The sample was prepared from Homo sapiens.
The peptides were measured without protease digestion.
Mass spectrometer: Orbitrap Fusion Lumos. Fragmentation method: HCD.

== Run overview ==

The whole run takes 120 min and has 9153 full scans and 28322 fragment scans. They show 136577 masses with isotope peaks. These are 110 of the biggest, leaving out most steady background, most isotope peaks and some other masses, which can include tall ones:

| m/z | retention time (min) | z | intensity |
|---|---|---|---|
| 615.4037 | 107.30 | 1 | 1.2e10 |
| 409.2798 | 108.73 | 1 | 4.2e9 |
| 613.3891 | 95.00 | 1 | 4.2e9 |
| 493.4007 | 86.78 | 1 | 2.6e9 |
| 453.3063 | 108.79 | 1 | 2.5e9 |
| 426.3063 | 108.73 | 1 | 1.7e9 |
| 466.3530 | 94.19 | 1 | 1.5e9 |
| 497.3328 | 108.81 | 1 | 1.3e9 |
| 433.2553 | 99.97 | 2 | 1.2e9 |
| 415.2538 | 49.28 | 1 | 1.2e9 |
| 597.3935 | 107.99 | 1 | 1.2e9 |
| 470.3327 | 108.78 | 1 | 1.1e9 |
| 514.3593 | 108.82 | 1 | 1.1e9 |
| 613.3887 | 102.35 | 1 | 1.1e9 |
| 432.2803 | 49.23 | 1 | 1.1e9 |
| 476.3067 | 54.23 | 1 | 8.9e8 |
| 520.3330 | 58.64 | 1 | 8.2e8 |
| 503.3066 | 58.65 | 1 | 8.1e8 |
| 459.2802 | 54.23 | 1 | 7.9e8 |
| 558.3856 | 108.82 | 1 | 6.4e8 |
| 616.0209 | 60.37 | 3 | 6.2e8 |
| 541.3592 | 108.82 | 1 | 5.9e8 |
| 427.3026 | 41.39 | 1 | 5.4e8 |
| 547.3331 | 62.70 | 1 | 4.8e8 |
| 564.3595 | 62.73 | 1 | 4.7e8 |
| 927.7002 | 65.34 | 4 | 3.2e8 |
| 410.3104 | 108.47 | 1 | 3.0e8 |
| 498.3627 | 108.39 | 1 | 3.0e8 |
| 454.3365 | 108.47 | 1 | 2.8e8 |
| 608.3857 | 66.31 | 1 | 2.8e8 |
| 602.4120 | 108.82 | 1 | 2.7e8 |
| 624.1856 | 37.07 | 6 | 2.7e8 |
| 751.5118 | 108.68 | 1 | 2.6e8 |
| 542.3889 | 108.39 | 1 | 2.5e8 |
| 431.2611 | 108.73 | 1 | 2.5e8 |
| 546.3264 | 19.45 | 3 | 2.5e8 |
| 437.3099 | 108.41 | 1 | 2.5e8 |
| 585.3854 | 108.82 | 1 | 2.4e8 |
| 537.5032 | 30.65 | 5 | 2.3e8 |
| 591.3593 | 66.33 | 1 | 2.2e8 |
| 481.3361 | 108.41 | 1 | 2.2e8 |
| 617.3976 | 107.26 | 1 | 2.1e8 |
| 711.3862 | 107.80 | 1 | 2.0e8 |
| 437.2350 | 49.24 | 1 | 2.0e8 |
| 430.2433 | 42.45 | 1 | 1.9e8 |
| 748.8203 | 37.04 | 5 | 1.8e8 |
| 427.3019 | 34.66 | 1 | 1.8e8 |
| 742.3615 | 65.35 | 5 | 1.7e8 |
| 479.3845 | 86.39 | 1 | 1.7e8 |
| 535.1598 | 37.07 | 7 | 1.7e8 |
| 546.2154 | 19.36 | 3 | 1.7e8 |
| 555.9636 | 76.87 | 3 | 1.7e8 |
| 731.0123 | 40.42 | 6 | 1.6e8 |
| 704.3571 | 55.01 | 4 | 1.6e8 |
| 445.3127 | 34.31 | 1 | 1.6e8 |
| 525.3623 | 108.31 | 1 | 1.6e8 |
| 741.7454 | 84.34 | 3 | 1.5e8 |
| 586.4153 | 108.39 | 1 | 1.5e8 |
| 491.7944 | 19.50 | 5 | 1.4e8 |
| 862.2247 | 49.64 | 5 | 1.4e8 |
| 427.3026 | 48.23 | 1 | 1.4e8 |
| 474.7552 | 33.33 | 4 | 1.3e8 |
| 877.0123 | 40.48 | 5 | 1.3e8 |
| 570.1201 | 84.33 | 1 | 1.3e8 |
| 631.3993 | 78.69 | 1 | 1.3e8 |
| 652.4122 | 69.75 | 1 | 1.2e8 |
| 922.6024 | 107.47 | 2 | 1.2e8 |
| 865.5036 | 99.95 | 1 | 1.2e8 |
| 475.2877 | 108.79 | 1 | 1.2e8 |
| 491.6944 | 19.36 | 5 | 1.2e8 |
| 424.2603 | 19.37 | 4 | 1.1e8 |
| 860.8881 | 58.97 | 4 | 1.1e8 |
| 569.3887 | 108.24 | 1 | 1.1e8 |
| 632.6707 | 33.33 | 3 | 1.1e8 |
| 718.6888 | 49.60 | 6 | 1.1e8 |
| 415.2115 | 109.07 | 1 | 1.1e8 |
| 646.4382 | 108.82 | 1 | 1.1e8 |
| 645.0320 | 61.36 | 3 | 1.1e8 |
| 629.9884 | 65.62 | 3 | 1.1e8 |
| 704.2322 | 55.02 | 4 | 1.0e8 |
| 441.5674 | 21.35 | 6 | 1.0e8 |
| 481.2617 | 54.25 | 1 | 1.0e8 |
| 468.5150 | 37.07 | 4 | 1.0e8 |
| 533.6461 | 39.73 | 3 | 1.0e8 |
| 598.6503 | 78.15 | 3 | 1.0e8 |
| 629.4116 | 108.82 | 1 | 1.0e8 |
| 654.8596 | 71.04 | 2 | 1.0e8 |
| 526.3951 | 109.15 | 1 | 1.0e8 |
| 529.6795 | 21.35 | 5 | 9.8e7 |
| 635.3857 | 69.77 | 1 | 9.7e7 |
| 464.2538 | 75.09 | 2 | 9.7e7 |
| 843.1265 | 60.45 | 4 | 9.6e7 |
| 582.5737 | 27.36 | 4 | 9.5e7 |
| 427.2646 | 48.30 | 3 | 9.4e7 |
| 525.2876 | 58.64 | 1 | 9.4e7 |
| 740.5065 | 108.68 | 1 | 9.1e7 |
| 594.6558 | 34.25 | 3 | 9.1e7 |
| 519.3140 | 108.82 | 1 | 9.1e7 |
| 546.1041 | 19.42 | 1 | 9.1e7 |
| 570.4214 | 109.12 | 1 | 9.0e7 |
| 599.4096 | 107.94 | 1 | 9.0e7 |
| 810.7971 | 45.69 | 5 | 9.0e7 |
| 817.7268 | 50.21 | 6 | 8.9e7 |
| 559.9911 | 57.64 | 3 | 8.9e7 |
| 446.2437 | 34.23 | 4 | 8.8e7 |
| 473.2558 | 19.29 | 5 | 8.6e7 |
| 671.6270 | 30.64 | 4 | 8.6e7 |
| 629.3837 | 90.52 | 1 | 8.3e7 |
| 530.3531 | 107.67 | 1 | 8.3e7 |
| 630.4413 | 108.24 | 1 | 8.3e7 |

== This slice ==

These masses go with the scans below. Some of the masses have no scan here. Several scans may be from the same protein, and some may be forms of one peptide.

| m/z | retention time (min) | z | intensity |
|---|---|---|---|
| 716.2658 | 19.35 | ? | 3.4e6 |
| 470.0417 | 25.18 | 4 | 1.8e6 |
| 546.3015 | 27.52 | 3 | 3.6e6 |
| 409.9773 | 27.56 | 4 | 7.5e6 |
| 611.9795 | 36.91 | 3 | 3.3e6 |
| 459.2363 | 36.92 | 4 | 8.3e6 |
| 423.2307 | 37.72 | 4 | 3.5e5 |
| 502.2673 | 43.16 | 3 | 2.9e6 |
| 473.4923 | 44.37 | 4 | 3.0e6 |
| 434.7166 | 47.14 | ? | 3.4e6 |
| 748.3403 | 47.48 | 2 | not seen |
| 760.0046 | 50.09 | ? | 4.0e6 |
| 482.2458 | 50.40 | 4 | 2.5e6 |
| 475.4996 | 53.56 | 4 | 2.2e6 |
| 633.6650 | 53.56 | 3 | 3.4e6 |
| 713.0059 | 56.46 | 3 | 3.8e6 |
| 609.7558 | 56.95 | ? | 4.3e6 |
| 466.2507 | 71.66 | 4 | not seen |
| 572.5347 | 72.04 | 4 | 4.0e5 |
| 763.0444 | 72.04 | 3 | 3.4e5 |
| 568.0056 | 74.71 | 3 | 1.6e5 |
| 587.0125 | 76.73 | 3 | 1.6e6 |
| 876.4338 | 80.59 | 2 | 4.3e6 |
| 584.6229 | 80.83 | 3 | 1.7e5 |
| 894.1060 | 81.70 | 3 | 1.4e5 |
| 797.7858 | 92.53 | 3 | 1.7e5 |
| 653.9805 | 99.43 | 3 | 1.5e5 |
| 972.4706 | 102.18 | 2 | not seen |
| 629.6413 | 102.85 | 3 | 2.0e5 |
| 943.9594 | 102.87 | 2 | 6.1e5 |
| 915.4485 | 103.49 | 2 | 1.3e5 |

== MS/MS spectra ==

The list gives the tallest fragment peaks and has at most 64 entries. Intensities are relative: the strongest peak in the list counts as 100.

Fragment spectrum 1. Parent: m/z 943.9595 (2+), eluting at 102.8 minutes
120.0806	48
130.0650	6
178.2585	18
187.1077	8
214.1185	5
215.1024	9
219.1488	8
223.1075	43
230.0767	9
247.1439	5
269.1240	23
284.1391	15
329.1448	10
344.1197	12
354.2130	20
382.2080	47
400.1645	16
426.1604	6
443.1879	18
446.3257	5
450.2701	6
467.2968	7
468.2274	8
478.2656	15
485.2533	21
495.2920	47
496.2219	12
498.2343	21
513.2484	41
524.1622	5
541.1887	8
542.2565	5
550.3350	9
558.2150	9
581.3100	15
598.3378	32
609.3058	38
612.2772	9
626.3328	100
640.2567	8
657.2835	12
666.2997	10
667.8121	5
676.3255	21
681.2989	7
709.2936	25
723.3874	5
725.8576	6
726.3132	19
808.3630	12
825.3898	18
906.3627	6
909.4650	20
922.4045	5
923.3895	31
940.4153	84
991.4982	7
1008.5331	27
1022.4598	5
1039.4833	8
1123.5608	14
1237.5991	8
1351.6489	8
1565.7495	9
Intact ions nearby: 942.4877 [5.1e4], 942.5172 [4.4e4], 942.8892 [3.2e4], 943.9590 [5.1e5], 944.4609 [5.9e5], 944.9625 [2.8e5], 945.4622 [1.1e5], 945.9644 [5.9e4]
Peak identities: immonium F at 120.0806 | y2 at 223.1075 | int(PGN) at 269.1240 | int(VDN) at 329.1448 | int(DNN) at 344.1197 | int(PGNI) at 382.2080 | b4 at 400.1645 | int(VDNN) at 443.1879 | a5 at 485.2533 | int(PGNII) at 495.2920 | b5-NH3 at 496.2219 | int(PWVD) at 498.2343 | b5 at 513.2484 | a6 at 598.3378 | b6-NH3 at 609.3058 | int(PWVDN) at 612.2772 | b6 at 626.3328 | b7 at 723.3874 | b8 at 909.4650 | b9-NH3 at 991.4982 | b9 at 1008.5331 | b10 at 1123.5608 | b11 at 1237.5991 | b12 at 1351.6489 | b14 at 1565.7495
Candidate: MPGNIIPWVDNNVDVFG
Confidence: 98%
Source protein: Neuronal pentraxin-2 (NPTX2, P47972)

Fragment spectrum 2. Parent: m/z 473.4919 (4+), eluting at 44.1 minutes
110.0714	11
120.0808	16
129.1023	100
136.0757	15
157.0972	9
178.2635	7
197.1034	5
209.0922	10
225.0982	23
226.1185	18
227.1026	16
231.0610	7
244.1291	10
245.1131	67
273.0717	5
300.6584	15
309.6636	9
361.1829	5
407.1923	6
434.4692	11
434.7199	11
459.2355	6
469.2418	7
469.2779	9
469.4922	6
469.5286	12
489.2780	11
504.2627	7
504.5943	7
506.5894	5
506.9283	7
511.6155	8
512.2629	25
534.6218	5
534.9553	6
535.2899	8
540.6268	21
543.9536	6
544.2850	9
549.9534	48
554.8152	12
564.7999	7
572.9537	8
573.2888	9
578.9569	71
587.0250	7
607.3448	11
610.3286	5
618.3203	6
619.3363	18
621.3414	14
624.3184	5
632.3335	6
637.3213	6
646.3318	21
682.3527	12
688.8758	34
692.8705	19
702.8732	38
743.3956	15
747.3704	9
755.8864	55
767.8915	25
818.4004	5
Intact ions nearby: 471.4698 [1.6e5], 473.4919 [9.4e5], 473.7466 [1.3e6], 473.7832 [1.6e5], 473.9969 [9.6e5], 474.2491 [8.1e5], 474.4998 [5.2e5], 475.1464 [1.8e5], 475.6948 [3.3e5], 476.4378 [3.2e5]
Peak identities: immonium H at 110.0714 | immonium F at 120.0808 | a2 at 129.1023 | b2 at 157.0972 | int(SH-CO) at 197.1034 | int(SH) at 225.0982 | b3-H2O at 226.1185 | b3 at 244.1291 | y5-H2O++ at 300.6584 | y5++ at 309.6636 | y3 at 361.1829 | y14++++ at 434.4692 | y14++++ M+1 at 434.7199 | y15++++ at 459.2355 | y4 at 489.2780 | y12+++ at 504.2627 | y12+++ M+1 at 504.5943 | y14+++ at 578.9569 | y5 at 618.3203 | b11++ at 637.3213 | y11++ at 682.3527 | y6 at 747.3704 | y12++ at 755.8864 | y7 at 818.4004
Candidate: GVSHFFRELAEEKREG
Confidence: 99%
Source protein: Ferritin light chain (FTL, P02792)

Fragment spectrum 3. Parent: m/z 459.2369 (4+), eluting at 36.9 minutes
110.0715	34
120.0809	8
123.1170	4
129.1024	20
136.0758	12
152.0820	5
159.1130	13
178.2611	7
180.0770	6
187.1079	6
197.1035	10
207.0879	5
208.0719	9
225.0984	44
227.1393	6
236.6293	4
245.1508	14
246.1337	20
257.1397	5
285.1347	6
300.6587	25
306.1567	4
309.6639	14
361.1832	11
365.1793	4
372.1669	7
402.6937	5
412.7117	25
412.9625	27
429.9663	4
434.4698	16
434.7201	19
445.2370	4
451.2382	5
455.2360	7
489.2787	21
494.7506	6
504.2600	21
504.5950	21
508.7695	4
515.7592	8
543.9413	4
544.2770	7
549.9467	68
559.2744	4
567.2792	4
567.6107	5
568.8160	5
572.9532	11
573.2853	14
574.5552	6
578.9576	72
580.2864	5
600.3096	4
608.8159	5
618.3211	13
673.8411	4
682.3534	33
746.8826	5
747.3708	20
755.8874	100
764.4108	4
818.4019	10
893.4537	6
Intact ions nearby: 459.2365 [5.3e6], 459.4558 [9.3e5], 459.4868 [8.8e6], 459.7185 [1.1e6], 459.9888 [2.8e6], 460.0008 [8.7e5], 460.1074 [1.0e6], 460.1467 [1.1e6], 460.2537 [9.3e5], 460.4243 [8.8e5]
Compared with scan 2, this peptide measures about 57.02 Da lighter. Recurring here: that scan's y5++, y6, y7, y11++, y12++, y12+++, y14+++ and y14++++. Shifted by that mass, divided by the ion's charge: that scan's b3 to 187.1079 (b2 here), b11++ to 608.8159 (b10++ here).
Peak identities: immonium H at 110.0715 | immonium F at 120.0809 | a2 at 159.1130 | b2 at 187.1079 | int(SH-CO) at 197.1035 | int(SH-H2O) at 207.0879 | int(SH) at 225.0984 | y4-NH3++ at 236.6293 | int(HF-CO) at 257.1397 | int(HF) at 285.1347 | y5-H2O++ at 300.6587 | b3-H2O at 306.1567 | y5++ at 309.6639 | y3 at 361.1832 | y6-H2O++ at 365.1793 | int(SHF) at 372.1669 | y13++++ at 412.7117 | y13++++ M+1 at 412.9625 | y14++++ at 434.4698 | y14++++ M+1 at 434.7201 | y11+++ at 455.2360 | y4 at 489.2787 | y12+++ at 504.2600 | y12+++ M+1 at 504.5950 | b8++ at 508.7695 | y13+++ at 549.9467 | y14+++ at 578.9576 | int(FFRE) at 580.2864 | y5-H2O at 600.3096 | b10++ at 608.8159 | y5 at 618.3211 | y11-NH3++ at 673.8411 | y11++ at 682.3534 | y12-H2O++ at 746.8826 | y6 at 747.3708 | y12++ at 755.8874 | y7 at 818.4019
Candidate: VSHFFRELAEEKREG
Confidence: 99%
Source protein: Ferritin light chain (FTL, P02792)

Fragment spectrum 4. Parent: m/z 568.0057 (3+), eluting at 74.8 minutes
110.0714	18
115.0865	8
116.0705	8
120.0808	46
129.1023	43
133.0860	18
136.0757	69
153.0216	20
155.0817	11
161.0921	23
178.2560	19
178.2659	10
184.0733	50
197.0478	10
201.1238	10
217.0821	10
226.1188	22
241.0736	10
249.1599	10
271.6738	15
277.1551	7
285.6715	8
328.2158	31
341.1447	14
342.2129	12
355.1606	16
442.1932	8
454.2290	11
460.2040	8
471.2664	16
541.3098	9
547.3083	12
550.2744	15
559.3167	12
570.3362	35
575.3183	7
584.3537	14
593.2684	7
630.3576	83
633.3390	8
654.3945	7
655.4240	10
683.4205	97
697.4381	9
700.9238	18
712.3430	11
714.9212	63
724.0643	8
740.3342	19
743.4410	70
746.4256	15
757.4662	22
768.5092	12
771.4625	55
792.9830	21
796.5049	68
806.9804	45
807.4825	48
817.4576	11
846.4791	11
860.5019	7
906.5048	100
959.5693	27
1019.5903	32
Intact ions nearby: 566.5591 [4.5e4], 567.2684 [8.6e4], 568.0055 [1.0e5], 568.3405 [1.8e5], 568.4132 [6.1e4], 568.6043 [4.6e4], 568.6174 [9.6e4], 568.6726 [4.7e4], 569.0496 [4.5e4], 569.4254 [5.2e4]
Peak identities: immonium Y at 136.0757 | y2 at 161.0921 | b5-NH3++ at 277.1551 | b5++ at 285.6715 | b6++ at 342.2129 | b4 at 471.2664 | y5-H2O at 541.3098 | y5 at 559.3167 | b5 at 570.3362 | y6 at 630.3576 | a6 at 655.4240 | b6 at 683.4205 | b12++ at 714.9212 | y7 at 743.4410 | a7 at 768.5092 | b13++ at 771.4625 | b7 at 796.5049 | b14++ at 806.9804 | b14++ M+1 at 807.4825 | y8 at 906.5048 | b8 at 959.5693 | y9 at 1019.5903
Candidate: VSRQVLIYLARELAA
Confidence: 99%
Source protein: Carboxypeptidase D (CPD, O75976)

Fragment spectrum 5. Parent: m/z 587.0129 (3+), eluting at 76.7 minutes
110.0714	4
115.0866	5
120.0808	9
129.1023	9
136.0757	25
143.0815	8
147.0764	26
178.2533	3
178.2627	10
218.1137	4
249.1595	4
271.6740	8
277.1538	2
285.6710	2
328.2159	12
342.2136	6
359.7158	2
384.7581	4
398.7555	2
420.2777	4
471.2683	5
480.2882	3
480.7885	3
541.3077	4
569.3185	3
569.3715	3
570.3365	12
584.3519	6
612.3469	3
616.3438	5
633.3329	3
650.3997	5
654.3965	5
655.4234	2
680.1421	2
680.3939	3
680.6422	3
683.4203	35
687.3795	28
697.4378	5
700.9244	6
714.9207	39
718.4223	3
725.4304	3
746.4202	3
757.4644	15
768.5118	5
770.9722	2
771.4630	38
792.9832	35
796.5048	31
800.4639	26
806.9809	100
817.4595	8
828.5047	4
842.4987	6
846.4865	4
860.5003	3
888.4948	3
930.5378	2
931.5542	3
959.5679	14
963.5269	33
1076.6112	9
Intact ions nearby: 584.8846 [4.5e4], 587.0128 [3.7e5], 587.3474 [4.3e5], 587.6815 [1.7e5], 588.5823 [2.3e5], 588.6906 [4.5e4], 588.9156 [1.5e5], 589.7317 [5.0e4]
Compared with scan 4, this peptide measures about 57.02 Da heavier. Shared peaks include scan 4's b5++, b6, b6++, b7, b8, b12++, b13++ and b14++. Shifted by that mass: scan 4's y2 to 218.1137 (y3 here), y5 to 616.3438 (y6 here), y6 to 687.3795 (y7 here), y7 to 800.4639 (y8 here), y8 to 963.5269 (y9 here).
Peak identities: int(AA-CO) at 115.0866 | immonium Y at 136.0757 | int(AA) at 143.0815 | y2 at 147.0764 | y3 at 218.1137 | int(IY-CO) at 249.1595 | int(IY) at 277.1538 | b5++ at 285.6710 | b6++ at 342.2136 | b7++ at 398.7555 | b4 at 471.2683 | b8++ at 480.2882 | b8++ M+1 at 480.7885 | b5 at 570.3365 | y6 at 616.3438 | b11++ at 650.3997 | a6 at 655.4234 | b6 at 683.4203 | y7 at 687.3795 | b12++ at 714.9207 | a7 at 768.5118 | b13++ at 771.4630 | b7 at 796.5048 | y8 at 800.4639 | b14++ at 806.9809 | b15++ at 842.4987 | b8 at 959.5679 | y9 at 963.5269 | y10 at 1076.6112
Candidate: VSRQVLIYLARELAAG
Confidence: 99%
Source protein: Carboxypeptidase D (CPD, O75976)

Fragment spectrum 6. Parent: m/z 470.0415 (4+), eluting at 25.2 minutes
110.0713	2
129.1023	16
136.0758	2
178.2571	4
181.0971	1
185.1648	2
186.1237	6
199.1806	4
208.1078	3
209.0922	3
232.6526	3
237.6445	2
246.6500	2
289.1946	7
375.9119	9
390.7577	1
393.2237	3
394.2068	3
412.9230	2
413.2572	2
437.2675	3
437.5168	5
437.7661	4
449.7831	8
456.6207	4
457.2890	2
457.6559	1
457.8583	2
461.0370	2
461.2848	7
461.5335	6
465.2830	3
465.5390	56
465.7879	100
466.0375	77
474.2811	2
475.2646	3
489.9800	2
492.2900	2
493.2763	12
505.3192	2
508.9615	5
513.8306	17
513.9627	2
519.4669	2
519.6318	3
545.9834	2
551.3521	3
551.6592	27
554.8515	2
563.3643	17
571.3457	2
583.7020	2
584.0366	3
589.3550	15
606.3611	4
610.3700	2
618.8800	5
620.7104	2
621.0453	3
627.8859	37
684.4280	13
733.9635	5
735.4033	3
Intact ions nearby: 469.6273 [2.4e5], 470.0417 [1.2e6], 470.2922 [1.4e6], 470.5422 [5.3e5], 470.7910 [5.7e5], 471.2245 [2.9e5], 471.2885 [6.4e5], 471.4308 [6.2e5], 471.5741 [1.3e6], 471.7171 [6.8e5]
Peak identities: int(GK) at 186.1237 | b2-H2O at 208.1078 | b2-NH3 at 209.0922 | b5-H2O++ at 246.6500 | y10+++ at 375.9119 | b4-H2O at 393.2237 | b4-NH3 at 394.2068 | y8++ at 449.7831 | y12+++ at 456.6207 | prec-H2O++++ at 465.5390 | prec-NH3++++ at 465.7879 | prec-NH3++++ M+1 at 466.0375 | b5-H2O at 492.2900 | b5-NH3 at 493.2763 | y9-NH3++ at 505.3192 | y9++ at 513.8306 | y15+++ at 551.3521 | y10-NH3++ at 554.8515 | y10++ at 563.3643 | y16+++ at 583.7020 | y16+++ M+1 at 584.0366 | b6-NH3 at 606.3611 | y11-H2O++ at 618.8800 | y11++ at 627.8859 | y12++ at 684.4280 | y13++ at 733.9635 | b7-NH3 at 735.4033
Candidate: QPGKVIEVKAKRRTGPL
Confidence: 99%
Source protein: Ester hydrolase C11orf54 (C11orf54, Q9H0W9)

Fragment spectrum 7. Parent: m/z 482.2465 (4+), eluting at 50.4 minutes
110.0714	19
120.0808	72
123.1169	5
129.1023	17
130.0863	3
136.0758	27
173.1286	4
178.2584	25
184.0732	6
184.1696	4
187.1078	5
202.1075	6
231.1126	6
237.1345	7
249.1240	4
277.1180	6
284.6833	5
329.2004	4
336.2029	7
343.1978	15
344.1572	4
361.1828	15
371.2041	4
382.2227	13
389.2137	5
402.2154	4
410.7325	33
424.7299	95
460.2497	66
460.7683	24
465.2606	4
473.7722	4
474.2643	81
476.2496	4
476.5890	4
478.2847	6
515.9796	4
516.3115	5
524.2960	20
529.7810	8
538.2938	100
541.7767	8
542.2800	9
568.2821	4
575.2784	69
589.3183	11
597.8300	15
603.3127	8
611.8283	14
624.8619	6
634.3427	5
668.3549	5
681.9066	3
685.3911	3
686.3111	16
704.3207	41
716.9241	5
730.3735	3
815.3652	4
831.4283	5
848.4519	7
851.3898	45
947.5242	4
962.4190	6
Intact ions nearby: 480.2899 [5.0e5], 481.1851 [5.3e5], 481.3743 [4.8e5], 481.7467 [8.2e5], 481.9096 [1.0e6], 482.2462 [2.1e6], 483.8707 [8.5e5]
Peak identities: immonium F at 120.0808 | immonium Y at 136.0758 | b2-NH3 at 237.1345 | int(FE-CO) at 249.1240 | int(FE) at 277.1180 | b6++ at 343.1978 | y3-NH3 at 344.1572 | y3 at 361.1828 | int(DVR) at 371.2041 | b7++ at 424.7299 | y4 at 460.2497 | b8-H2O++ at 465.2606 | b8++ at 474.2643 | b9-NH3++ at 529.7810 | b9++ at 538.2938 | y5 at 575.2784 | b10-NH3++ at 603.3127 | b10++ at 611.8283 | b6 at 685.3911 | y6-H2O at 686.3111 | y6 at 704.3207 | b7-NH3 at 831.4283 | b7 at 848.4519 | y7 at 851.3898 | b8 at 947.5242 | y8-NH3 at 962.4190
Candidate: RPRGFAYVQFEDVRDA
Confidence: 99%
Source protein: Serine/arginine-rich splicing factor 10 (SRSF10, O75494) (or a close relative)

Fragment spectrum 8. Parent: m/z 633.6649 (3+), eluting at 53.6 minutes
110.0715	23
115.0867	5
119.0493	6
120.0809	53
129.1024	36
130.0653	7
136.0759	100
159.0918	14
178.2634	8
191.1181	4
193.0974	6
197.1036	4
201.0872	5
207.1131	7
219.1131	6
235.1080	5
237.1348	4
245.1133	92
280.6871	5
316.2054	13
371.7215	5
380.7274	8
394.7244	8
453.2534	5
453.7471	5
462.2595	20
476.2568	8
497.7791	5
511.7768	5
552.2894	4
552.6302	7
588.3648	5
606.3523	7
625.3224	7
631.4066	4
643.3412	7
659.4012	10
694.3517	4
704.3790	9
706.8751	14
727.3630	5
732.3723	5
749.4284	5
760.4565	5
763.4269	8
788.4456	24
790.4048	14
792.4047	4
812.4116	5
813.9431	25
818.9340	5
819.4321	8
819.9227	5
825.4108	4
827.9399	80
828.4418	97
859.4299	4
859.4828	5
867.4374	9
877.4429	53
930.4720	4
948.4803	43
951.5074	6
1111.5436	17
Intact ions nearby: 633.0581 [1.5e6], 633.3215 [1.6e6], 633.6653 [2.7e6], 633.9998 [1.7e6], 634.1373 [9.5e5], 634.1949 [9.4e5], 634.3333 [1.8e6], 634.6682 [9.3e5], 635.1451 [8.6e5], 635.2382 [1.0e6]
Peak identities: immonium F at 120.0809 | immonium Y at 136.0759 | int(FA-CO) at 191.1181 | b2-NH3 at 197.1036 | int(AE) at 201.0872 | int(YA-CO) at 207.1131 | int(FA) at 219.1131 | int(YA) at 235.1080 | y2 at 245.1133 | b7++ at 394.7244 | b8++ at 476.2568 | b9++ at 511.7768 | b5 at 588.3648 | a6 at 631.4066 | y5 at 643.3412 | b6 at 659.4012 | b12++ at 706.8751 | b7 at 788.4456 | y6 at 790.4048 | b14-H2O++ at 818.9340 | b14-NH3++ at 819.4321 | b14++ at 827.9399 | b14++ M+1 at 828.4418 | y7-H2O at 859.4299 | y7 at 877.4429 | y8-H2O at 930.4720 | y8 at 948.4803 | b8 at 951.5074 | y9 at 1111.5436
Candidate: GRKVFAEYASFRLEPE
Confidence: 99%
Source protein: Angiopoietin-related protein 2 (ANGPTL2, Q9UKU9)

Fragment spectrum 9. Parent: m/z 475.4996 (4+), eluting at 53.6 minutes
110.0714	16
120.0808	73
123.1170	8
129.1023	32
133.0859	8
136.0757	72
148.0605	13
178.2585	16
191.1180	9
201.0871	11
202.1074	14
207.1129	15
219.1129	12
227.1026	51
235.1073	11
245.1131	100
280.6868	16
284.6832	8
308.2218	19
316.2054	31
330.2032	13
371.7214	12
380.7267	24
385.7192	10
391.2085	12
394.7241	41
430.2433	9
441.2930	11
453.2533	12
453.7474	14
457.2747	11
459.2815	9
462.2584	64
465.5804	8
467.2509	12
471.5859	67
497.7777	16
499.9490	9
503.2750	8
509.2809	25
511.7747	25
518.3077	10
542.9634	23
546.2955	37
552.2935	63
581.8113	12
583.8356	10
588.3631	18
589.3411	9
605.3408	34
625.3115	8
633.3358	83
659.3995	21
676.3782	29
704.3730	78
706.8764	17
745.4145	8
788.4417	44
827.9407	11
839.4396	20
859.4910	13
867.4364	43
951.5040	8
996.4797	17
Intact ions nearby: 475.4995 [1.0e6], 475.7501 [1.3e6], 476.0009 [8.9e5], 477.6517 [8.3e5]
Same neutral mass as scan 8, in a different charge state and at about the same time. The peaks in common include scan 8's b6, b7, b7++, b8, b9++, b12++, b14++ and y2.
Peak identities: immonium F at 120.0808 | immonium Y at 136.0757 | y1 at 148.0605 | int(FA-CO) at 191.1180 | int(AE) at 201.0871 | int(YA-CO) at 207.1129 | int(FA) at 219.1129 | y2-H2O at 227.1026 | int(YA) at 235.1073 | y2 at 245.1131 | b6++ at 330.2032 | b7-H2O++ at 385.7192 | int(SFR) at 391.2085 | b7++ at 394.7241 | b4 at 441.2930 | b8-H2O++ at 467.2509 | b12+++ at 471.5859 | b13+++ at 509.2809 | b9++ at 511.7747 | b14+++ at 552.2935 | b5 at 588.3631 | b6 at 659.3995 | b12++ at 706.8764 | b7 at 788.4417 | b14++ at 827.9407 | b8 at 951.5040
Candidate: GRKVFAEYASFRLEPE
Confidence: 99%
Source protein: Angiopoietin-related protein 2 (ANGPTL2, Q9UKU9)

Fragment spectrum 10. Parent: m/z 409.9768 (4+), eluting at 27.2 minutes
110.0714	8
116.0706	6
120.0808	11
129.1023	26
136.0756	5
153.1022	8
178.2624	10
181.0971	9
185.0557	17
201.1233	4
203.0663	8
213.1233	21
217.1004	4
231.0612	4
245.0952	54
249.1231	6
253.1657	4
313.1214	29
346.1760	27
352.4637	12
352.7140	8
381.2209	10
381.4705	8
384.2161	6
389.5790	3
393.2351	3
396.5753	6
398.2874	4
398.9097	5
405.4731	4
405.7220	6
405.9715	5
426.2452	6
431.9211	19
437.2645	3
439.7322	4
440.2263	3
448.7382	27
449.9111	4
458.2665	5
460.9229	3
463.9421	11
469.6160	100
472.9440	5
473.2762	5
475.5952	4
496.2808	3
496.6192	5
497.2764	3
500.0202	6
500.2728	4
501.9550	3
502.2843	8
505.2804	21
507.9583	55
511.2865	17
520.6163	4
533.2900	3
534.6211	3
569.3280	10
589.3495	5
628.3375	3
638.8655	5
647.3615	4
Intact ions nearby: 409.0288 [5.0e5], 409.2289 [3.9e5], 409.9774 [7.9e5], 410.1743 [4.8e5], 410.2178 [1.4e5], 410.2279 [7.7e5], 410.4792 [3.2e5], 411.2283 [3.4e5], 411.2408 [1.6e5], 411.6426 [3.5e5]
Peak identities: y1 at 116.0706 | a2 at 203.0663 | y2 at 213.1233 | b2 at 231.0612 | y11++++ at 352.4637 | y11++++ M+1 at 352.7140 | y12++++ at 381.2209 | y12++++ M+1 at 381.4705 | y6++ at 384.2161 | int(IRK) at 398.2874 | prec-H2O++++ at 405.4731 | prec-NH3++++ at 405.7220 | prec-NH3++++ M+1 at 405.9715 | y10+++ at 431.9211 | y7-H2O++ at 439.7322 | y7-NH3++ at 440.2263 | y7++ at 448.7382 | y11+++ at 469.6160 | b11+++ at 475.5952 | y8++ at 505.2804 | y12+++ at 507.9583 | y9++ at 569.3280 | b5 at 628.3375 | y10-NH3++ at 638.8655
Candidate: DDIRKIERNRQPP
Confidence: 99%
Source protein: Serine/threonine-protein phosphatase 5 (PPP5C, P53041)

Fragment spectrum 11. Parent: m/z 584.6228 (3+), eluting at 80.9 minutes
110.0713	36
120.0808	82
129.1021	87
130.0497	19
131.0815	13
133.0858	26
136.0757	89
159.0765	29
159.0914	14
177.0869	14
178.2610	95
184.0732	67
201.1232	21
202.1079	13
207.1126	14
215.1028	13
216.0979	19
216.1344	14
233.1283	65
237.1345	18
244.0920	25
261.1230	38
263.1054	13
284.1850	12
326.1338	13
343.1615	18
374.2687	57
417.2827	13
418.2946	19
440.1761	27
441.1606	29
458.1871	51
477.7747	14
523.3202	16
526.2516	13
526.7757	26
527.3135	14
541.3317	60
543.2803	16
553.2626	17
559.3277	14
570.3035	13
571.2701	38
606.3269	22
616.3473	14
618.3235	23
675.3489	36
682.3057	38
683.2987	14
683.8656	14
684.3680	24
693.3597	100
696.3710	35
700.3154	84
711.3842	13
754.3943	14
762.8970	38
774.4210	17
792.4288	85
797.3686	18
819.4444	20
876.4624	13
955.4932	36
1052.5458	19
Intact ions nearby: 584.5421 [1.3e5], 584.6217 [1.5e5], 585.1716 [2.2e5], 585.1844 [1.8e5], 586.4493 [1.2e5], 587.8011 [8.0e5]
Peak identities: immonium Y at 136.0757 | y2-H2O at 159.0765 | y2 at 177.0869 | int(DV) at 215.1028 | a2 at 216.0979 | int(SK) at 216.1344 | int(PY-CO) at 233.1283 | b2 at 244.0920 | int(PY) at 261.1230 | b3-NH3 at 326.1338 | b3 at 343.1615 | b4-H2O at 440.1761 | b4-NH3 at 441.1606 | b4 at 458.1871 | y10++ at 526.7757 | a5 at 543.2803 | b5-H2O at 553.2626 | b5 at 571.2701 | y6 at 606.3269 | y7-H2O at 675.3489 | b6-H2O at 682.3057 | y7 at 693.3597 | b6 at 700.3154 | y8-H2O at 774.4210 | y8 at 792.4288 | b7 at 797.3686 | y9 at 955.4932 | y10 at 1052.5458
Candidate: QDVDIEPYVSKMLGTG
Confidence: 99%
Source protein: C-Jun-amino-terminal kinase-interacting protein 3 (MAPK8IP3, Q9UPT6) (or a close relative)

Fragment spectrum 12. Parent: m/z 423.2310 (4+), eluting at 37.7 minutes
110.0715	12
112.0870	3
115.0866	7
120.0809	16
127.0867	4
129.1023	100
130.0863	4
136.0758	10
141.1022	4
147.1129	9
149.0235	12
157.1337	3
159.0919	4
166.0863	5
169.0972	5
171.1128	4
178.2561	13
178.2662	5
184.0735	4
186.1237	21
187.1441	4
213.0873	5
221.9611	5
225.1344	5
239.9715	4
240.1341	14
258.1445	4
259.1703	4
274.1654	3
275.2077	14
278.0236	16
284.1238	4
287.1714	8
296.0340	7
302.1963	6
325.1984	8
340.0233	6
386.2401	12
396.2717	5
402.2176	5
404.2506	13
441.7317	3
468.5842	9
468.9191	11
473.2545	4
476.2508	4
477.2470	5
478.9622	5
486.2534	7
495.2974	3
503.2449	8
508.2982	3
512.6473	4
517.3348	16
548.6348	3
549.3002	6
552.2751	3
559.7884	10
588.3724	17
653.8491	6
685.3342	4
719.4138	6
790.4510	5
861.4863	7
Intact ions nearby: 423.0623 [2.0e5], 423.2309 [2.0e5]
Peak identities: y1-H2O at 129.1023 | y1-NH3 at 130.0863 | y1 at 147.1129 | b2-NH3 at 169.0972 | b2 at 186.1237 | y4++ at 259.1703 | y2 at 275.2077 | int(PDA) at 284.1238 | b3 at 287.1714 | y3-H2O at 386.2401 | int(AMKA) at 402.2176 | y3 at 404.2506 | b9-H2O++ at 441.7317 | y13+++ at 468.5842 | y13+++ M+1 at 468.9191 | b10-H2O++ at 477.2470 | b10++ at 486.2534 | y9++ at 495.2974 | y4 at 517.3348 | b6-H2O at 552.2751 | y5 at 588.3724 | y12++ at 653.8491 | y6 at 719.4138 | y7 at 790.4510 | y8 at 861.4863
Candidate: GKTPDAMKAAMALEKK
Confidence: 99%
Source protein: Ferritin light chain (FTL, P02792)

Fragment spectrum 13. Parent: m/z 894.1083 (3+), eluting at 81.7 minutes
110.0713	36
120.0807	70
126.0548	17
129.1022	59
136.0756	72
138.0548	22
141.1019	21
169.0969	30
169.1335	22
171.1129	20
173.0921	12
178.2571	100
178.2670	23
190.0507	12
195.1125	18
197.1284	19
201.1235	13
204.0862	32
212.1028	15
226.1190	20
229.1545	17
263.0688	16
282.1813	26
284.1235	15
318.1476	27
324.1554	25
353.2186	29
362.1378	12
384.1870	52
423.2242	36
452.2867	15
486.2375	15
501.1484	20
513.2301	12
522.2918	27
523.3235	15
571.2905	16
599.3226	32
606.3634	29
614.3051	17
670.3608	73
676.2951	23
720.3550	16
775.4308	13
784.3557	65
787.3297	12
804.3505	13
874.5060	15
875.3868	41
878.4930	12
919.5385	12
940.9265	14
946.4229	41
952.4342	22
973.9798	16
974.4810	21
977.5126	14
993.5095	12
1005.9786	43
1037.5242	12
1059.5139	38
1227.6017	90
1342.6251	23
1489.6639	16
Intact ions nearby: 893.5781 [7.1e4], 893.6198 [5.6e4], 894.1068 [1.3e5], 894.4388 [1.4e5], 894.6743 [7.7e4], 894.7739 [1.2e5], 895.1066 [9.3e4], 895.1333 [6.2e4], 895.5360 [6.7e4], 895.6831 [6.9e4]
Peak identities: -
Candidate: unassigned

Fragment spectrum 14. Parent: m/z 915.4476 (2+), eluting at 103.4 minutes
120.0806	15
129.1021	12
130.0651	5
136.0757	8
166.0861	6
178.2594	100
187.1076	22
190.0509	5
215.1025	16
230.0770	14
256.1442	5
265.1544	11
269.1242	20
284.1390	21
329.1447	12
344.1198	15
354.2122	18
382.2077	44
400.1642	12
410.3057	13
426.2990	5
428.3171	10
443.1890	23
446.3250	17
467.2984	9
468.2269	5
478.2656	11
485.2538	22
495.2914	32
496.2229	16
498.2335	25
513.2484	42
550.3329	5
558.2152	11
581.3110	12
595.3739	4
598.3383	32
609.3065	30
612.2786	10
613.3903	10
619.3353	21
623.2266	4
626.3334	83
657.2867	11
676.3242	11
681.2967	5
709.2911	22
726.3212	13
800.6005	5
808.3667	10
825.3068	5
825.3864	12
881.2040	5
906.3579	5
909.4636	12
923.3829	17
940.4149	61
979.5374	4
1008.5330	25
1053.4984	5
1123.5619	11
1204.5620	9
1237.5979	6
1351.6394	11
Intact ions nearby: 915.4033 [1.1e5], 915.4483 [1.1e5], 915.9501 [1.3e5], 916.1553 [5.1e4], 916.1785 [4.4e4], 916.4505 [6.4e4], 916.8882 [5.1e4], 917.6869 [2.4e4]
Compared with scan 1, the neutral mass is about 57.02 Da lighter. The peaks in common include scan 1's b4, b5, b6, b8, b9, b10, b11 and b12. Moved by the same mass: scan 1's y2 to 166.0861 (y1 here).
Peak identities: immonium F at 120.0806 | y1 at 166.0861 | y2 at 265.1544 | int(PGN) at 269.1242 | int(VDN) at 329.1447 | int(DNN) at 344.1198 | int(PGNI) at 382.2077 | b4 at 400.1642 | int(VDNN) at 443.1890 | a5 at 485.2538 | int(PGNII) at 495.2914 | b5-NH3 at 496.2229 | int(PWVD) at 498.2335 | b5 at 513.2484 | a6 at 598.3383 | b6-NH3 at 609.3065 | int(PWVDN) at 612.2786 | b6 at 626.3334 | int(PWVDNN) at 726.3212 | b8 at 909.4636 | b9 at 1008.5330 | b10 at 1123.5619 | y10 at 1204.5620 | b11 at 1237.5979 | b12 at 1351.6394
Candidate: MPGNIIPWVDNNVDVF
Confidence: 99%
Source protein: Neuronal pentraxin-2 (NPTX2, P47972)

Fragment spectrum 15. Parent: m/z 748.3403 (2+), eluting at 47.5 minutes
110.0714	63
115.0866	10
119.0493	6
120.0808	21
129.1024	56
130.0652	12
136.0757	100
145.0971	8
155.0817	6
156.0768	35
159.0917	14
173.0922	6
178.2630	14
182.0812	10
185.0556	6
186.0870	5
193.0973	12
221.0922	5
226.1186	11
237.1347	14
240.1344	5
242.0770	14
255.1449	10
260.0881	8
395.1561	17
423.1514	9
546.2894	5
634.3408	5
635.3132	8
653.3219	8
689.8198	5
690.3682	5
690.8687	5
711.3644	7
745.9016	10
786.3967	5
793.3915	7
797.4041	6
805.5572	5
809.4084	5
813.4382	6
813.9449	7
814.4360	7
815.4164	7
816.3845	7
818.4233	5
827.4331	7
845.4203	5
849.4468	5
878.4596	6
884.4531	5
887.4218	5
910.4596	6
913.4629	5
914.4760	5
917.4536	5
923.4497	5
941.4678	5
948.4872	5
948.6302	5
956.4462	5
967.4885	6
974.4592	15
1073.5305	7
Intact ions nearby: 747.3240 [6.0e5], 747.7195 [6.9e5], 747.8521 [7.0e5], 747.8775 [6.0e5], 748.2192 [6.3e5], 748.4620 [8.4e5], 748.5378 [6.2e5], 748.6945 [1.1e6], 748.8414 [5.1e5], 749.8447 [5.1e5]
Peak identities: immonium Y at 136.0757 | y1 at 182.0812 | b2-H2O at 185.0556 | b3-H2O at 242.0770 | b3 at 260.0881 | a4 at 395.1561 | b4 at 423.1514 | y6-H2O at 635.3132 | y6 at 653.3219 | y7 at 816.3845 | y8 at 887.4218 | y9-H2O at 956.4462 | y9 at 974.4592 | y10 at 1073.5305
Candidate: DSGYVSAYKNAGTY
Confidence: 99%
Source protein: Tubulin polymerization-promoting protein family member 3 (TPPP3, Q9BW30)

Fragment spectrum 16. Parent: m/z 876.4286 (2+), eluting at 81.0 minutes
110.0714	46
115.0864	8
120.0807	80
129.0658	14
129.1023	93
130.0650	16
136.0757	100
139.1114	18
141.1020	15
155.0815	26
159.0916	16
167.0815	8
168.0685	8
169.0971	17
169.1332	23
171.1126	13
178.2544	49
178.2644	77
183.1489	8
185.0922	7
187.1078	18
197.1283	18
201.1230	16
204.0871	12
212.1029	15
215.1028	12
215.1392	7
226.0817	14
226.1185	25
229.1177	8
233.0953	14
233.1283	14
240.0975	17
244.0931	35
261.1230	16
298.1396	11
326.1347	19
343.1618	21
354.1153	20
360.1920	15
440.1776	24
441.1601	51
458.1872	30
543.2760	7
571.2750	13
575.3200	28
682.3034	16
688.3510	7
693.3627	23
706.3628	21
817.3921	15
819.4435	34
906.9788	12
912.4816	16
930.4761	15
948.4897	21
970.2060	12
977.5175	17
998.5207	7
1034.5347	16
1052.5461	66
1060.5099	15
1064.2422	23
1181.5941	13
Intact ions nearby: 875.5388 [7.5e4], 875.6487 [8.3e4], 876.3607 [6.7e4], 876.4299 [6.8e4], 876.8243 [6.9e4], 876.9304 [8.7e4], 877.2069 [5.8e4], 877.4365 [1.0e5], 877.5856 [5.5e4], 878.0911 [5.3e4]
Same neutral mass as scan 11, in a different charge state and at about the same time. Recurring here: that scan's b2, b3, b4, b5, y7 and y10.
Peak identities: immonium Y at 136.0757 | b2-H2O at 226.0817 | b2 at 244.0931 | b3-NH3 at 326.1347 | b3 at 343.1618 | int(PYV) at 360.1920 | b4-H2O at 440.1776 | b4-NH3 at 441.1601 | b4 at 458.1872 | a5 at 543.2760 | b5 at 571.2750 | int(PYVSK) at 575.3200 | b6-H2O at 682.3034 | y7 at 693.3627 | int(PYVSKM) at 706.3628 | y10-H2O at 1034.5347 | y10 at 1052.5461 | y11 at 1181.5941
Candidate: QDVDIEPYVSKMLGTG
Confidence: 90%
Source protein: C-Jun-amino-terminal kinase-interacting protein 3 (MAPK8IP3, Q9UPT6) (or a close relative)

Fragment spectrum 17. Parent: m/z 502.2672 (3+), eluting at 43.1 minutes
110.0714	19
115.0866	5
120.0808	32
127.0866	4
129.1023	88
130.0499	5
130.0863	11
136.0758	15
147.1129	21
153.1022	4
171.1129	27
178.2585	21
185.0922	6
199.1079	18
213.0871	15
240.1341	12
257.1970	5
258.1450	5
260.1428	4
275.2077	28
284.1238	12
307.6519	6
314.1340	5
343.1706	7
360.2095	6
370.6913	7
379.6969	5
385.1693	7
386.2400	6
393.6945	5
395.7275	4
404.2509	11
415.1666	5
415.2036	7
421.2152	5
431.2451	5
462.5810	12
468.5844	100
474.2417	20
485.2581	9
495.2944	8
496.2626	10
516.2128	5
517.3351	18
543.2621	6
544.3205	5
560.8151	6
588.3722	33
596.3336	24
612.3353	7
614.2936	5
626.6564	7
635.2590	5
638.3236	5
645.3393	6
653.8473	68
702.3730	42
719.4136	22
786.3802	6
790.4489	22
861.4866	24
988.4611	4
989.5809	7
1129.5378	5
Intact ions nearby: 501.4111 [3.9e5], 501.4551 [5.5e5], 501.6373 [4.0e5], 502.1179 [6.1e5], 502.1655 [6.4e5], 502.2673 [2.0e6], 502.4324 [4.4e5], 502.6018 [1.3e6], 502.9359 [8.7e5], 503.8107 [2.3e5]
Against scan 12, this peptide measures about 185.12 Da lighter. The peaks in common include scan 12's y4, y5, y6, y7, y8, y9++, y12++ and y13+++. Shifted by that mass, divided by the ion's charge: scan 12's b10++ to 393.6945 (b8++ here).
Peak identities: y1-H2O at 129.1023 | y1-NH3 at 130.0863 | y1 at 147.1129 | a2 at 171.1129 | int(PD-CO) at 185.0922 | b2 at 199.1079 | int(PD) at 213.0871 | int(EK-H2O) at 240.1341 | y2-H2O at 257.1970 | int(EK) at 258.1450 | int(MK) at 260.1428 | y2 at 275.2077 | int(PDA) at 284.1238 | b3 at 314.1340 | y6++ at 360.2095 | b4 at 385.1693 | y3-H2O at 386.2400 | b8++ at 393.6945 | y7++ at 395.7275 | y3 at 404.2509 | int(PDAM) at 415.1666 | y8++ at 431.2451 | y13+++ at 468.5844 | y9++ at 495.2944 | prec-H2O+++ at 496.2626 | b5 at 516.2128 | y4 at 517.3351 | int(PDAMK) at 543.2621 | y10++ at 560.8151 | y5 at 588.3722 | y11++ at 596.3336 | int(PDAMKA) at 614.2936 | y12-NH3++ at 645.3393 | y12++ at 653.8473 | y13++ at 702.3730 | y6 at 719.4136 | b8 at 786.3802 | y7 at 790.4489 | y8 at 861.4866 | b10 at 988.4611 | y9 at 989.5809
Candidate: TPDAMKAAMALEKK
Confidence: 99%
Source protein: Ferritin light chain (FTL, P02792)

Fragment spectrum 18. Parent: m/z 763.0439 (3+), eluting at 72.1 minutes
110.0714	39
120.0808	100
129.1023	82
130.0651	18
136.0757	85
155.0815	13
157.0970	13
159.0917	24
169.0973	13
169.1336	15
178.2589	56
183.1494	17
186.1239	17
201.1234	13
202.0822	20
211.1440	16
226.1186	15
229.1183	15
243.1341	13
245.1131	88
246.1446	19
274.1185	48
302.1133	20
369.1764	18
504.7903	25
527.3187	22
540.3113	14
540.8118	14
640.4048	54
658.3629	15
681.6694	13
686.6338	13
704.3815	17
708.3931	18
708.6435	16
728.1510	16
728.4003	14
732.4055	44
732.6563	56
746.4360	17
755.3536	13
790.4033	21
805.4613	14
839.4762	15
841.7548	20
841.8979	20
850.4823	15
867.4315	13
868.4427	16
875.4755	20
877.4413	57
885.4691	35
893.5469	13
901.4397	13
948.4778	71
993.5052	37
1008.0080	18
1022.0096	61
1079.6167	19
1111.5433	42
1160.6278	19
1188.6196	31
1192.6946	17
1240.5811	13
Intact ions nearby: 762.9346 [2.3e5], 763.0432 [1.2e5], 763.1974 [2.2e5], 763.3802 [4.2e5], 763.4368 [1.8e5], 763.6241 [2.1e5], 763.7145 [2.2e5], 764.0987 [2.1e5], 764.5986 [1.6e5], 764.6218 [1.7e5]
Compared with scan 8, the neutral mass is about 388.14 Da heavier. Shared peaks include that scan's y2, y6, y7, y8 and y9. Moved by the same mass, divided by the ion's charge: that scan's b14++ to 1022.0096 (b17++ here).
Peak identities: immonium F at 120.0808 | immonium Y at 136.0757 | immonium W at 159.0917 | y2 at 245.1131 | a2 at 274.1185 | b2 at 302.1133 | y6 at 790.4033 | y7 at 877.4413 | y8 at 948.4778 | y17++ at 993.5052 | b17++ at 1022.0096 | y9 at 1111.5433 | y10 at 1240.5811
Candidate: DWSGRKVFAEYASFRLEPE
Confidence: 90%
Source protein: Angiopoietin-related protein 2 (ANGPTL2, Q9UKU9)

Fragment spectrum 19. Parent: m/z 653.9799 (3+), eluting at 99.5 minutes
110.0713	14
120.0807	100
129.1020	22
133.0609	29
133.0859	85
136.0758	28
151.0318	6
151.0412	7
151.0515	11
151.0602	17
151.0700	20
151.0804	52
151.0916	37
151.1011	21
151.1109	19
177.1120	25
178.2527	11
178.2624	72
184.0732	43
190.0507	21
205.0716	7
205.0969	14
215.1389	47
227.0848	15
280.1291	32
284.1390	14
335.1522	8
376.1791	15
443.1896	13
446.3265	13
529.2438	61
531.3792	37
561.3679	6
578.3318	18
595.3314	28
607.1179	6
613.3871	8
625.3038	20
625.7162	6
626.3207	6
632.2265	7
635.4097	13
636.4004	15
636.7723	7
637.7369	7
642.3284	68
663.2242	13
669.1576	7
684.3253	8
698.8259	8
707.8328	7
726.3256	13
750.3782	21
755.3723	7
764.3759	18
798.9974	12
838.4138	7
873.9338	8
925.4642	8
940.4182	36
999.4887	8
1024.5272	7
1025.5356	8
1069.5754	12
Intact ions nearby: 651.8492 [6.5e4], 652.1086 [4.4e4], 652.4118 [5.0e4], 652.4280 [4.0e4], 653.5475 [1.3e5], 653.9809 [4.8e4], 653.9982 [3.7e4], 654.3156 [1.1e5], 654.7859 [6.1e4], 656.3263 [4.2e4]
Peak identities: immonium F at 120.0807 | y2 at 133.0609 | b2-H2O at 227.0848 | y3 at 280.1291 | int(VDNN) at 443.1896 | b5 at 529.2438 | b6-CH4SO at 578.3318 | b6-NH3 at 625.3038 | b6 at 642.3284 | int(PWVDNN) at 726.3256 | b8 at 925.4642 | b9 at 1024.5272 | b9 M+1 at 1025.5356
Candidate: M(ox)PGNIIPWVDNNVDVFGG
Confidence: 80%
Competing matches: MP(ox)GNIIPWVDNNVDVFGG [10%]
Too few site-determining ions to place the modification firmly.
Source protein: Neuronal pentraxin-2 (NPTX2, P47972)

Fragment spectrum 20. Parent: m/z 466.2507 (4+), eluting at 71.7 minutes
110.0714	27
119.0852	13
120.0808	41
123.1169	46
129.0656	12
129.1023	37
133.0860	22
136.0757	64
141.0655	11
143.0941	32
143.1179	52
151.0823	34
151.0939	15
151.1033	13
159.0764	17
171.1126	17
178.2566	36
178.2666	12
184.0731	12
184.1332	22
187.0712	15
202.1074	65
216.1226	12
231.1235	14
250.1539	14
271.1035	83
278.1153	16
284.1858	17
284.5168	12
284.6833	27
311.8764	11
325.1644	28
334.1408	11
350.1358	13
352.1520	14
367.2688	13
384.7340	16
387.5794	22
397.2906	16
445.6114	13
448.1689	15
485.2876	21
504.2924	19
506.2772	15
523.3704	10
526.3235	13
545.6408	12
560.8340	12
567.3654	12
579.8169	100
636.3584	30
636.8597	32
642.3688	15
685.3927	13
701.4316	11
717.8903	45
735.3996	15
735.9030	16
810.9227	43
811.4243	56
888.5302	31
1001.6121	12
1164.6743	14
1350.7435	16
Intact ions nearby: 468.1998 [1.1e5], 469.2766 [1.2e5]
Peak identities: immonium H at 110.0714 | immonium F at 120.0808 | b2 at 129.0656 | immonium Y at 136.0757 | y2 at 271.1035 | int(GEY) at 350.1358 | y8++ at 506.2772 | y9++ at 579.8169 | y10++ at 636.3584 | y10++ M+1 at 636.8597 | y11++ at 717.8903 | y13++ at 810.9227 | y13++ M+1 at 811.4243
Candidate: AGLGEYLFERLTLKHD
Confidence: 90%
Source protein: Ferritin light chain (FTL, P02792)

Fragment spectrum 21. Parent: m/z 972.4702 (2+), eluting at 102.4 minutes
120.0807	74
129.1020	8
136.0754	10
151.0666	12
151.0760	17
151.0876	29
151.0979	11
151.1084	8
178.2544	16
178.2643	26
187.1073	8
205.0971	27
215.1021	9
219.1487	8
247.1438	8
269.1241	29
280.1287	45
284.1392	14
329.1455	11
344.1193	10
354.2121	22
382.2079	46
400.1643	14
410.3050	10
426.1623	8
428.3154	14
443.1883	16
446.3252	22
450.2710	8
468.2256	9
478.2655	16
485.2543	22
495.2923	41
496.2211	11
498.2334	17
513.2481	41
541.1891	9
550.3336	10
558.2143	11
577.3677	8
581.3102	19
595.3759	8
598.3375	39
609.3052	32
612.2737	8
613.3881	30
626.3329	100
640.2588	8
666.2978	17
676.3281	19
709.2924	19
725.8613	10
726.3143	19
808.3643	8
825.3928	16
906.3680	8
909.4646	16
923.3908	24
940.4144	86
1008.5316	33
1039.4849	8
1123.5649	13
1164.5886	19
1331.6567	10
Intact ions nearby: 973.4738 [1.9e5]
Against scan 1, the neutral mass is about 57.02 Da heavier. Recurring here: that scan's b4, b5, b6, b8, b9 and b10. Moved by the same mass: scan 1's y2 to 280.1287 (y3 here).
Peak identities: immonium F at 120.0807 | int(PGN) at 269.1241 | y3 at 280.1287 | int(VDN) at 329.1455 | int(DNN) at 344.1193 | int(PGNI) at 382.2079 | b4 at 400.1643 | int(VDNN) at 443.1883 | a5 at 485.2543 | int(PGNII) at 495.2923 | b5-NH3 at 496.2211 | int(PWVD) at 498.2334 | b5 at 513.2481 | a6 at 598.3375 | b6-NH3 at 609.3052 | int(PWVDN) at 612.2737 | b6 at 626.3329 | int(PWVDNN) at 726.3143 | b8 at 909.4646 | b9 at 1008.5316 | b10 at 1123.5649
Candidate: MPGNIIPWVDNNVDVFGG
Confidence: 90%
Source protein: Neuronal pentraxin-2 (NPTX2, P47972)

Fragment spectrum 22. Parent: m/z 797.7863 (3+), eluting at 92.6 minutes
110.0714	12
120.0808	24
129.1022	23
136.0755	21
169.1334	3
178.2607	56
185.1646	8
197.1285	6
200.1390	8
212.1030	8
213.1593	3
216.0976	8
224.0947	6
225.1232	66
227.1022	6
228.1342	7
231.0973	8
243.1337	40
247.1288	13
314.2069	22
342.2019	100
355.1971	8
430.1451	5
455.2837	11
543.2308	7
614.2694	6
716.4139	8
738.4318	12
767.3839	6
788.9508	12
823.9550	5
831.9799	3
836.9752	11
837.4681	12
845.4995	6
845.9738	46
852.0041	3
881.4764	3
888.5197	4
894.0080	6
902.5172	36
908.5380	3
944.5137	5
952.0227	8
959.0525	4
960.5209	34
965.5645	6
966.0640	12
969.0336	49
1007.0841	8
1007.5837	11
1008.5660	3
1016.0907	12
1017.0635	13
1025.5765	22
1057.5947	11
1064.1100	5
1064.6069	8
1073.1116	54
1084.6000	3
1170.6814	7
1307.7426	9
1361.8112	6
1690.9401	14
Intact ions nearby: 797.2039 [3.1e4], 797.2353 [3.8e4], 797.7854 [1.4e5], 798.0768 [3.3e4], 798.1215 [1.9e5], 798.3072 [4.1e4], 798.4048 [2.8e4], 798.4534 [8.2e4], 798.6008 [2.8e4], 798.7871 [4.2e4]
Peak identities: immonium H at 110.0714 | immonium F at 120.0808 | int(LV-CO) at 185.1646 | int(LN-CO) at 200.1390 | int(LV) at 213.1593 | int(NT) at 216.0976 | b2-H2O at 225.1232 | int(PE) at 227.1022 | int(LN) at 228.1342 | b2 at 243.1337 | y2 at 247.1288 | a3 at 314.2069 | b3 at 342.2019 | int(PEK) at 355.1971 | b4 at 455.2837 | int(PEKFQH) at 767.3839 | b14++ at 852.0041 | b15++ at 908.5380 | y8 at 944.5137 | y16-NH3++ at 960.5209 | b16++ at 965.5645 | b16++ M+1 at 966.0640 | y16++ at 969.0336 | b17-H2O++ at 1007.0841 | b17-NH3++ at 1007.5837 | b17++ at 1016.0907 | y17-NH3++ at 1017.0635 | y17++ at 1025.5765 | y9 at 1057.5947 | b18-H2O++ at 1064.1100 | b18-NH3++ at 1064.6069 | b18++ at 1073.1116 | b9 at 1084.6000 | y10 at 1170.6814 | y11 at 1307.7426
Candidate: (ac)-SLVIPEKFQHILRVLNTNID
Confidence: 99%
Source protein: Small ribosomal subunit protein uS13 (RPS18, P62269)

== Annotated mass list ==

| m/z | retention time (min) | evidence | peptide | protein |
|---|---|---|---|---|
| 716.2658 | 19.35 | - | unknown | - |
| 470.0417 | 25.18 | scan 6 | QPGKVIEVKAKRRTGPL | C11orf54 |
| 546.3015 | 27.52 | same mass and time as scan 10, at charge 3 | DDIRKIERNRQPP | PPP5C |
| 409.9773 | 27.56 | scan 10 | DDIRKIERNRQPP | PPP5C |
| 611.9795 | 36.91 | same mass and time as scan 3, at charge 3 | VSHFFRELAEEKREG | FTL |
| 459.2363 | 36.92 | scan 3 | VSHFFRELAEEKREG | FTL |
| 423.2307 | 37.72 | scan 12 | GKTPDAMKAAMALEKK | FTL |
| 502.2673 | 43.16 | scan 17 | TPDAMKAAMALEKK | FTL |
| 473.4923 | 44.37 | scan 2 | GVSHFFRELAEEKREG | FTL |
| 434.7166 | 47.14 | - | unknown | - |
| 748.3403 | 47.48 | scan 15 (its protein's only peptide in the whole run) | DSGYVSAYKNAGTY | TPPP3 (rests on one peptide) |
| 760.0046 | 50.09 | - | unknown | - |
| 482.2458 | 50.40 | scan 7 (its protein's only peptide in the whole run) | RPRGFAYVQFEDVRDA | SRSF10 (or a close relative) (rests on one peptide) |
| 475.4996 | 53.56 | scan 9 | GRKVFAEYASFRLEPE | ANGPTL2 |
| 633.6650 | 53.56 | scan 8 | GRKVFAEYASFRLEPE | ANGPTL2 |
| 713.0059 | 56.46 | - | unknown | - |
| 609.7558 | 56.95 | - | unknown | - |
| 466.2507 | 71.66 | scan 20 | AGLGEYLFERLTLKHD | FTL |
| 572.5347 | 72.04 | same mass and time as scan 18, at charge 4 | DWSGRKVFAEYASFRLEPE | ANGPTL2 |
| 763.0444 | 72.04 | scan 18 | DWSGRKVFAEYASFRLEPE | ANGPTL2 |
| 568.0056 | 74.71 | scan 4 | VSRQVLIYLARELAA | CPD |
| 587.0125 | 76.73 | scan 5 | VSRQVLIYLARELAAG | CPD |
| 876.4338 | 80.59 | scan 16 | QDVDIEPYVSKMLGTG | MAPK8IP3 (or a close relative) |
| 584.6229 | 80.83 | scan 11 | QDVDIEPYVSKMLGTG | MAPK8IP3 (or a close relative) |
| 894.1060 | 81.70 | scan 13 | unknown | - |
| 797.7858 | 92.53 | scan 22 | (ac)-SLVIPEKFQHILRVLNTNID | RPS18 |
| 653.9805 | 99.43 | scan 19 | M(ox)PGNIIPWVDNNVDVFGG (site uncertain) | NPTX2 |
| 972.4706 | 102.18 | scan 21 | MPGNIIPWVDNNVDVFGG | NPTX2 |
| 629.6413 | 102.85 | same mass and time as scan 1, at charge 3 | MPGNIIPWVDNNVDVFG | NPTX2 |
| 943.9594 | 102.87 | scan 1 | MPGNIIPWVDNNVDVFG | NPTX2 |
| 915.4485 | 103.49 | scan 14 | MPGNIIPWVDNNVDVF | NPTX2 |

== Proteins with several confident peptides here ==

- Scans 1, 14, 19 and 21: 3 peptides of Neuronal pentraxin-2 (NPTX2, P47972). These scans cover residues 398-415 of its 431 residues.
- Scans 2, 3, 12, 17 and 20: 5 peptides of Ferritin light chain (FTL, P02792). These scans cover residues 47-62, 91-106 and 160-175 of its 175 residues.
- Scans 4 and 5: 2 peptides of Carboxypeptidase D (CPD, O75976). These scans cover residues 144-159 of its 1380 residues.
- Scans 8, 9 and 18: 2 peptides of Angiopoietin-related protein 2 (ANGPTL2, Q9UKU9). These scans cover residues 371-389 of its 493 residues.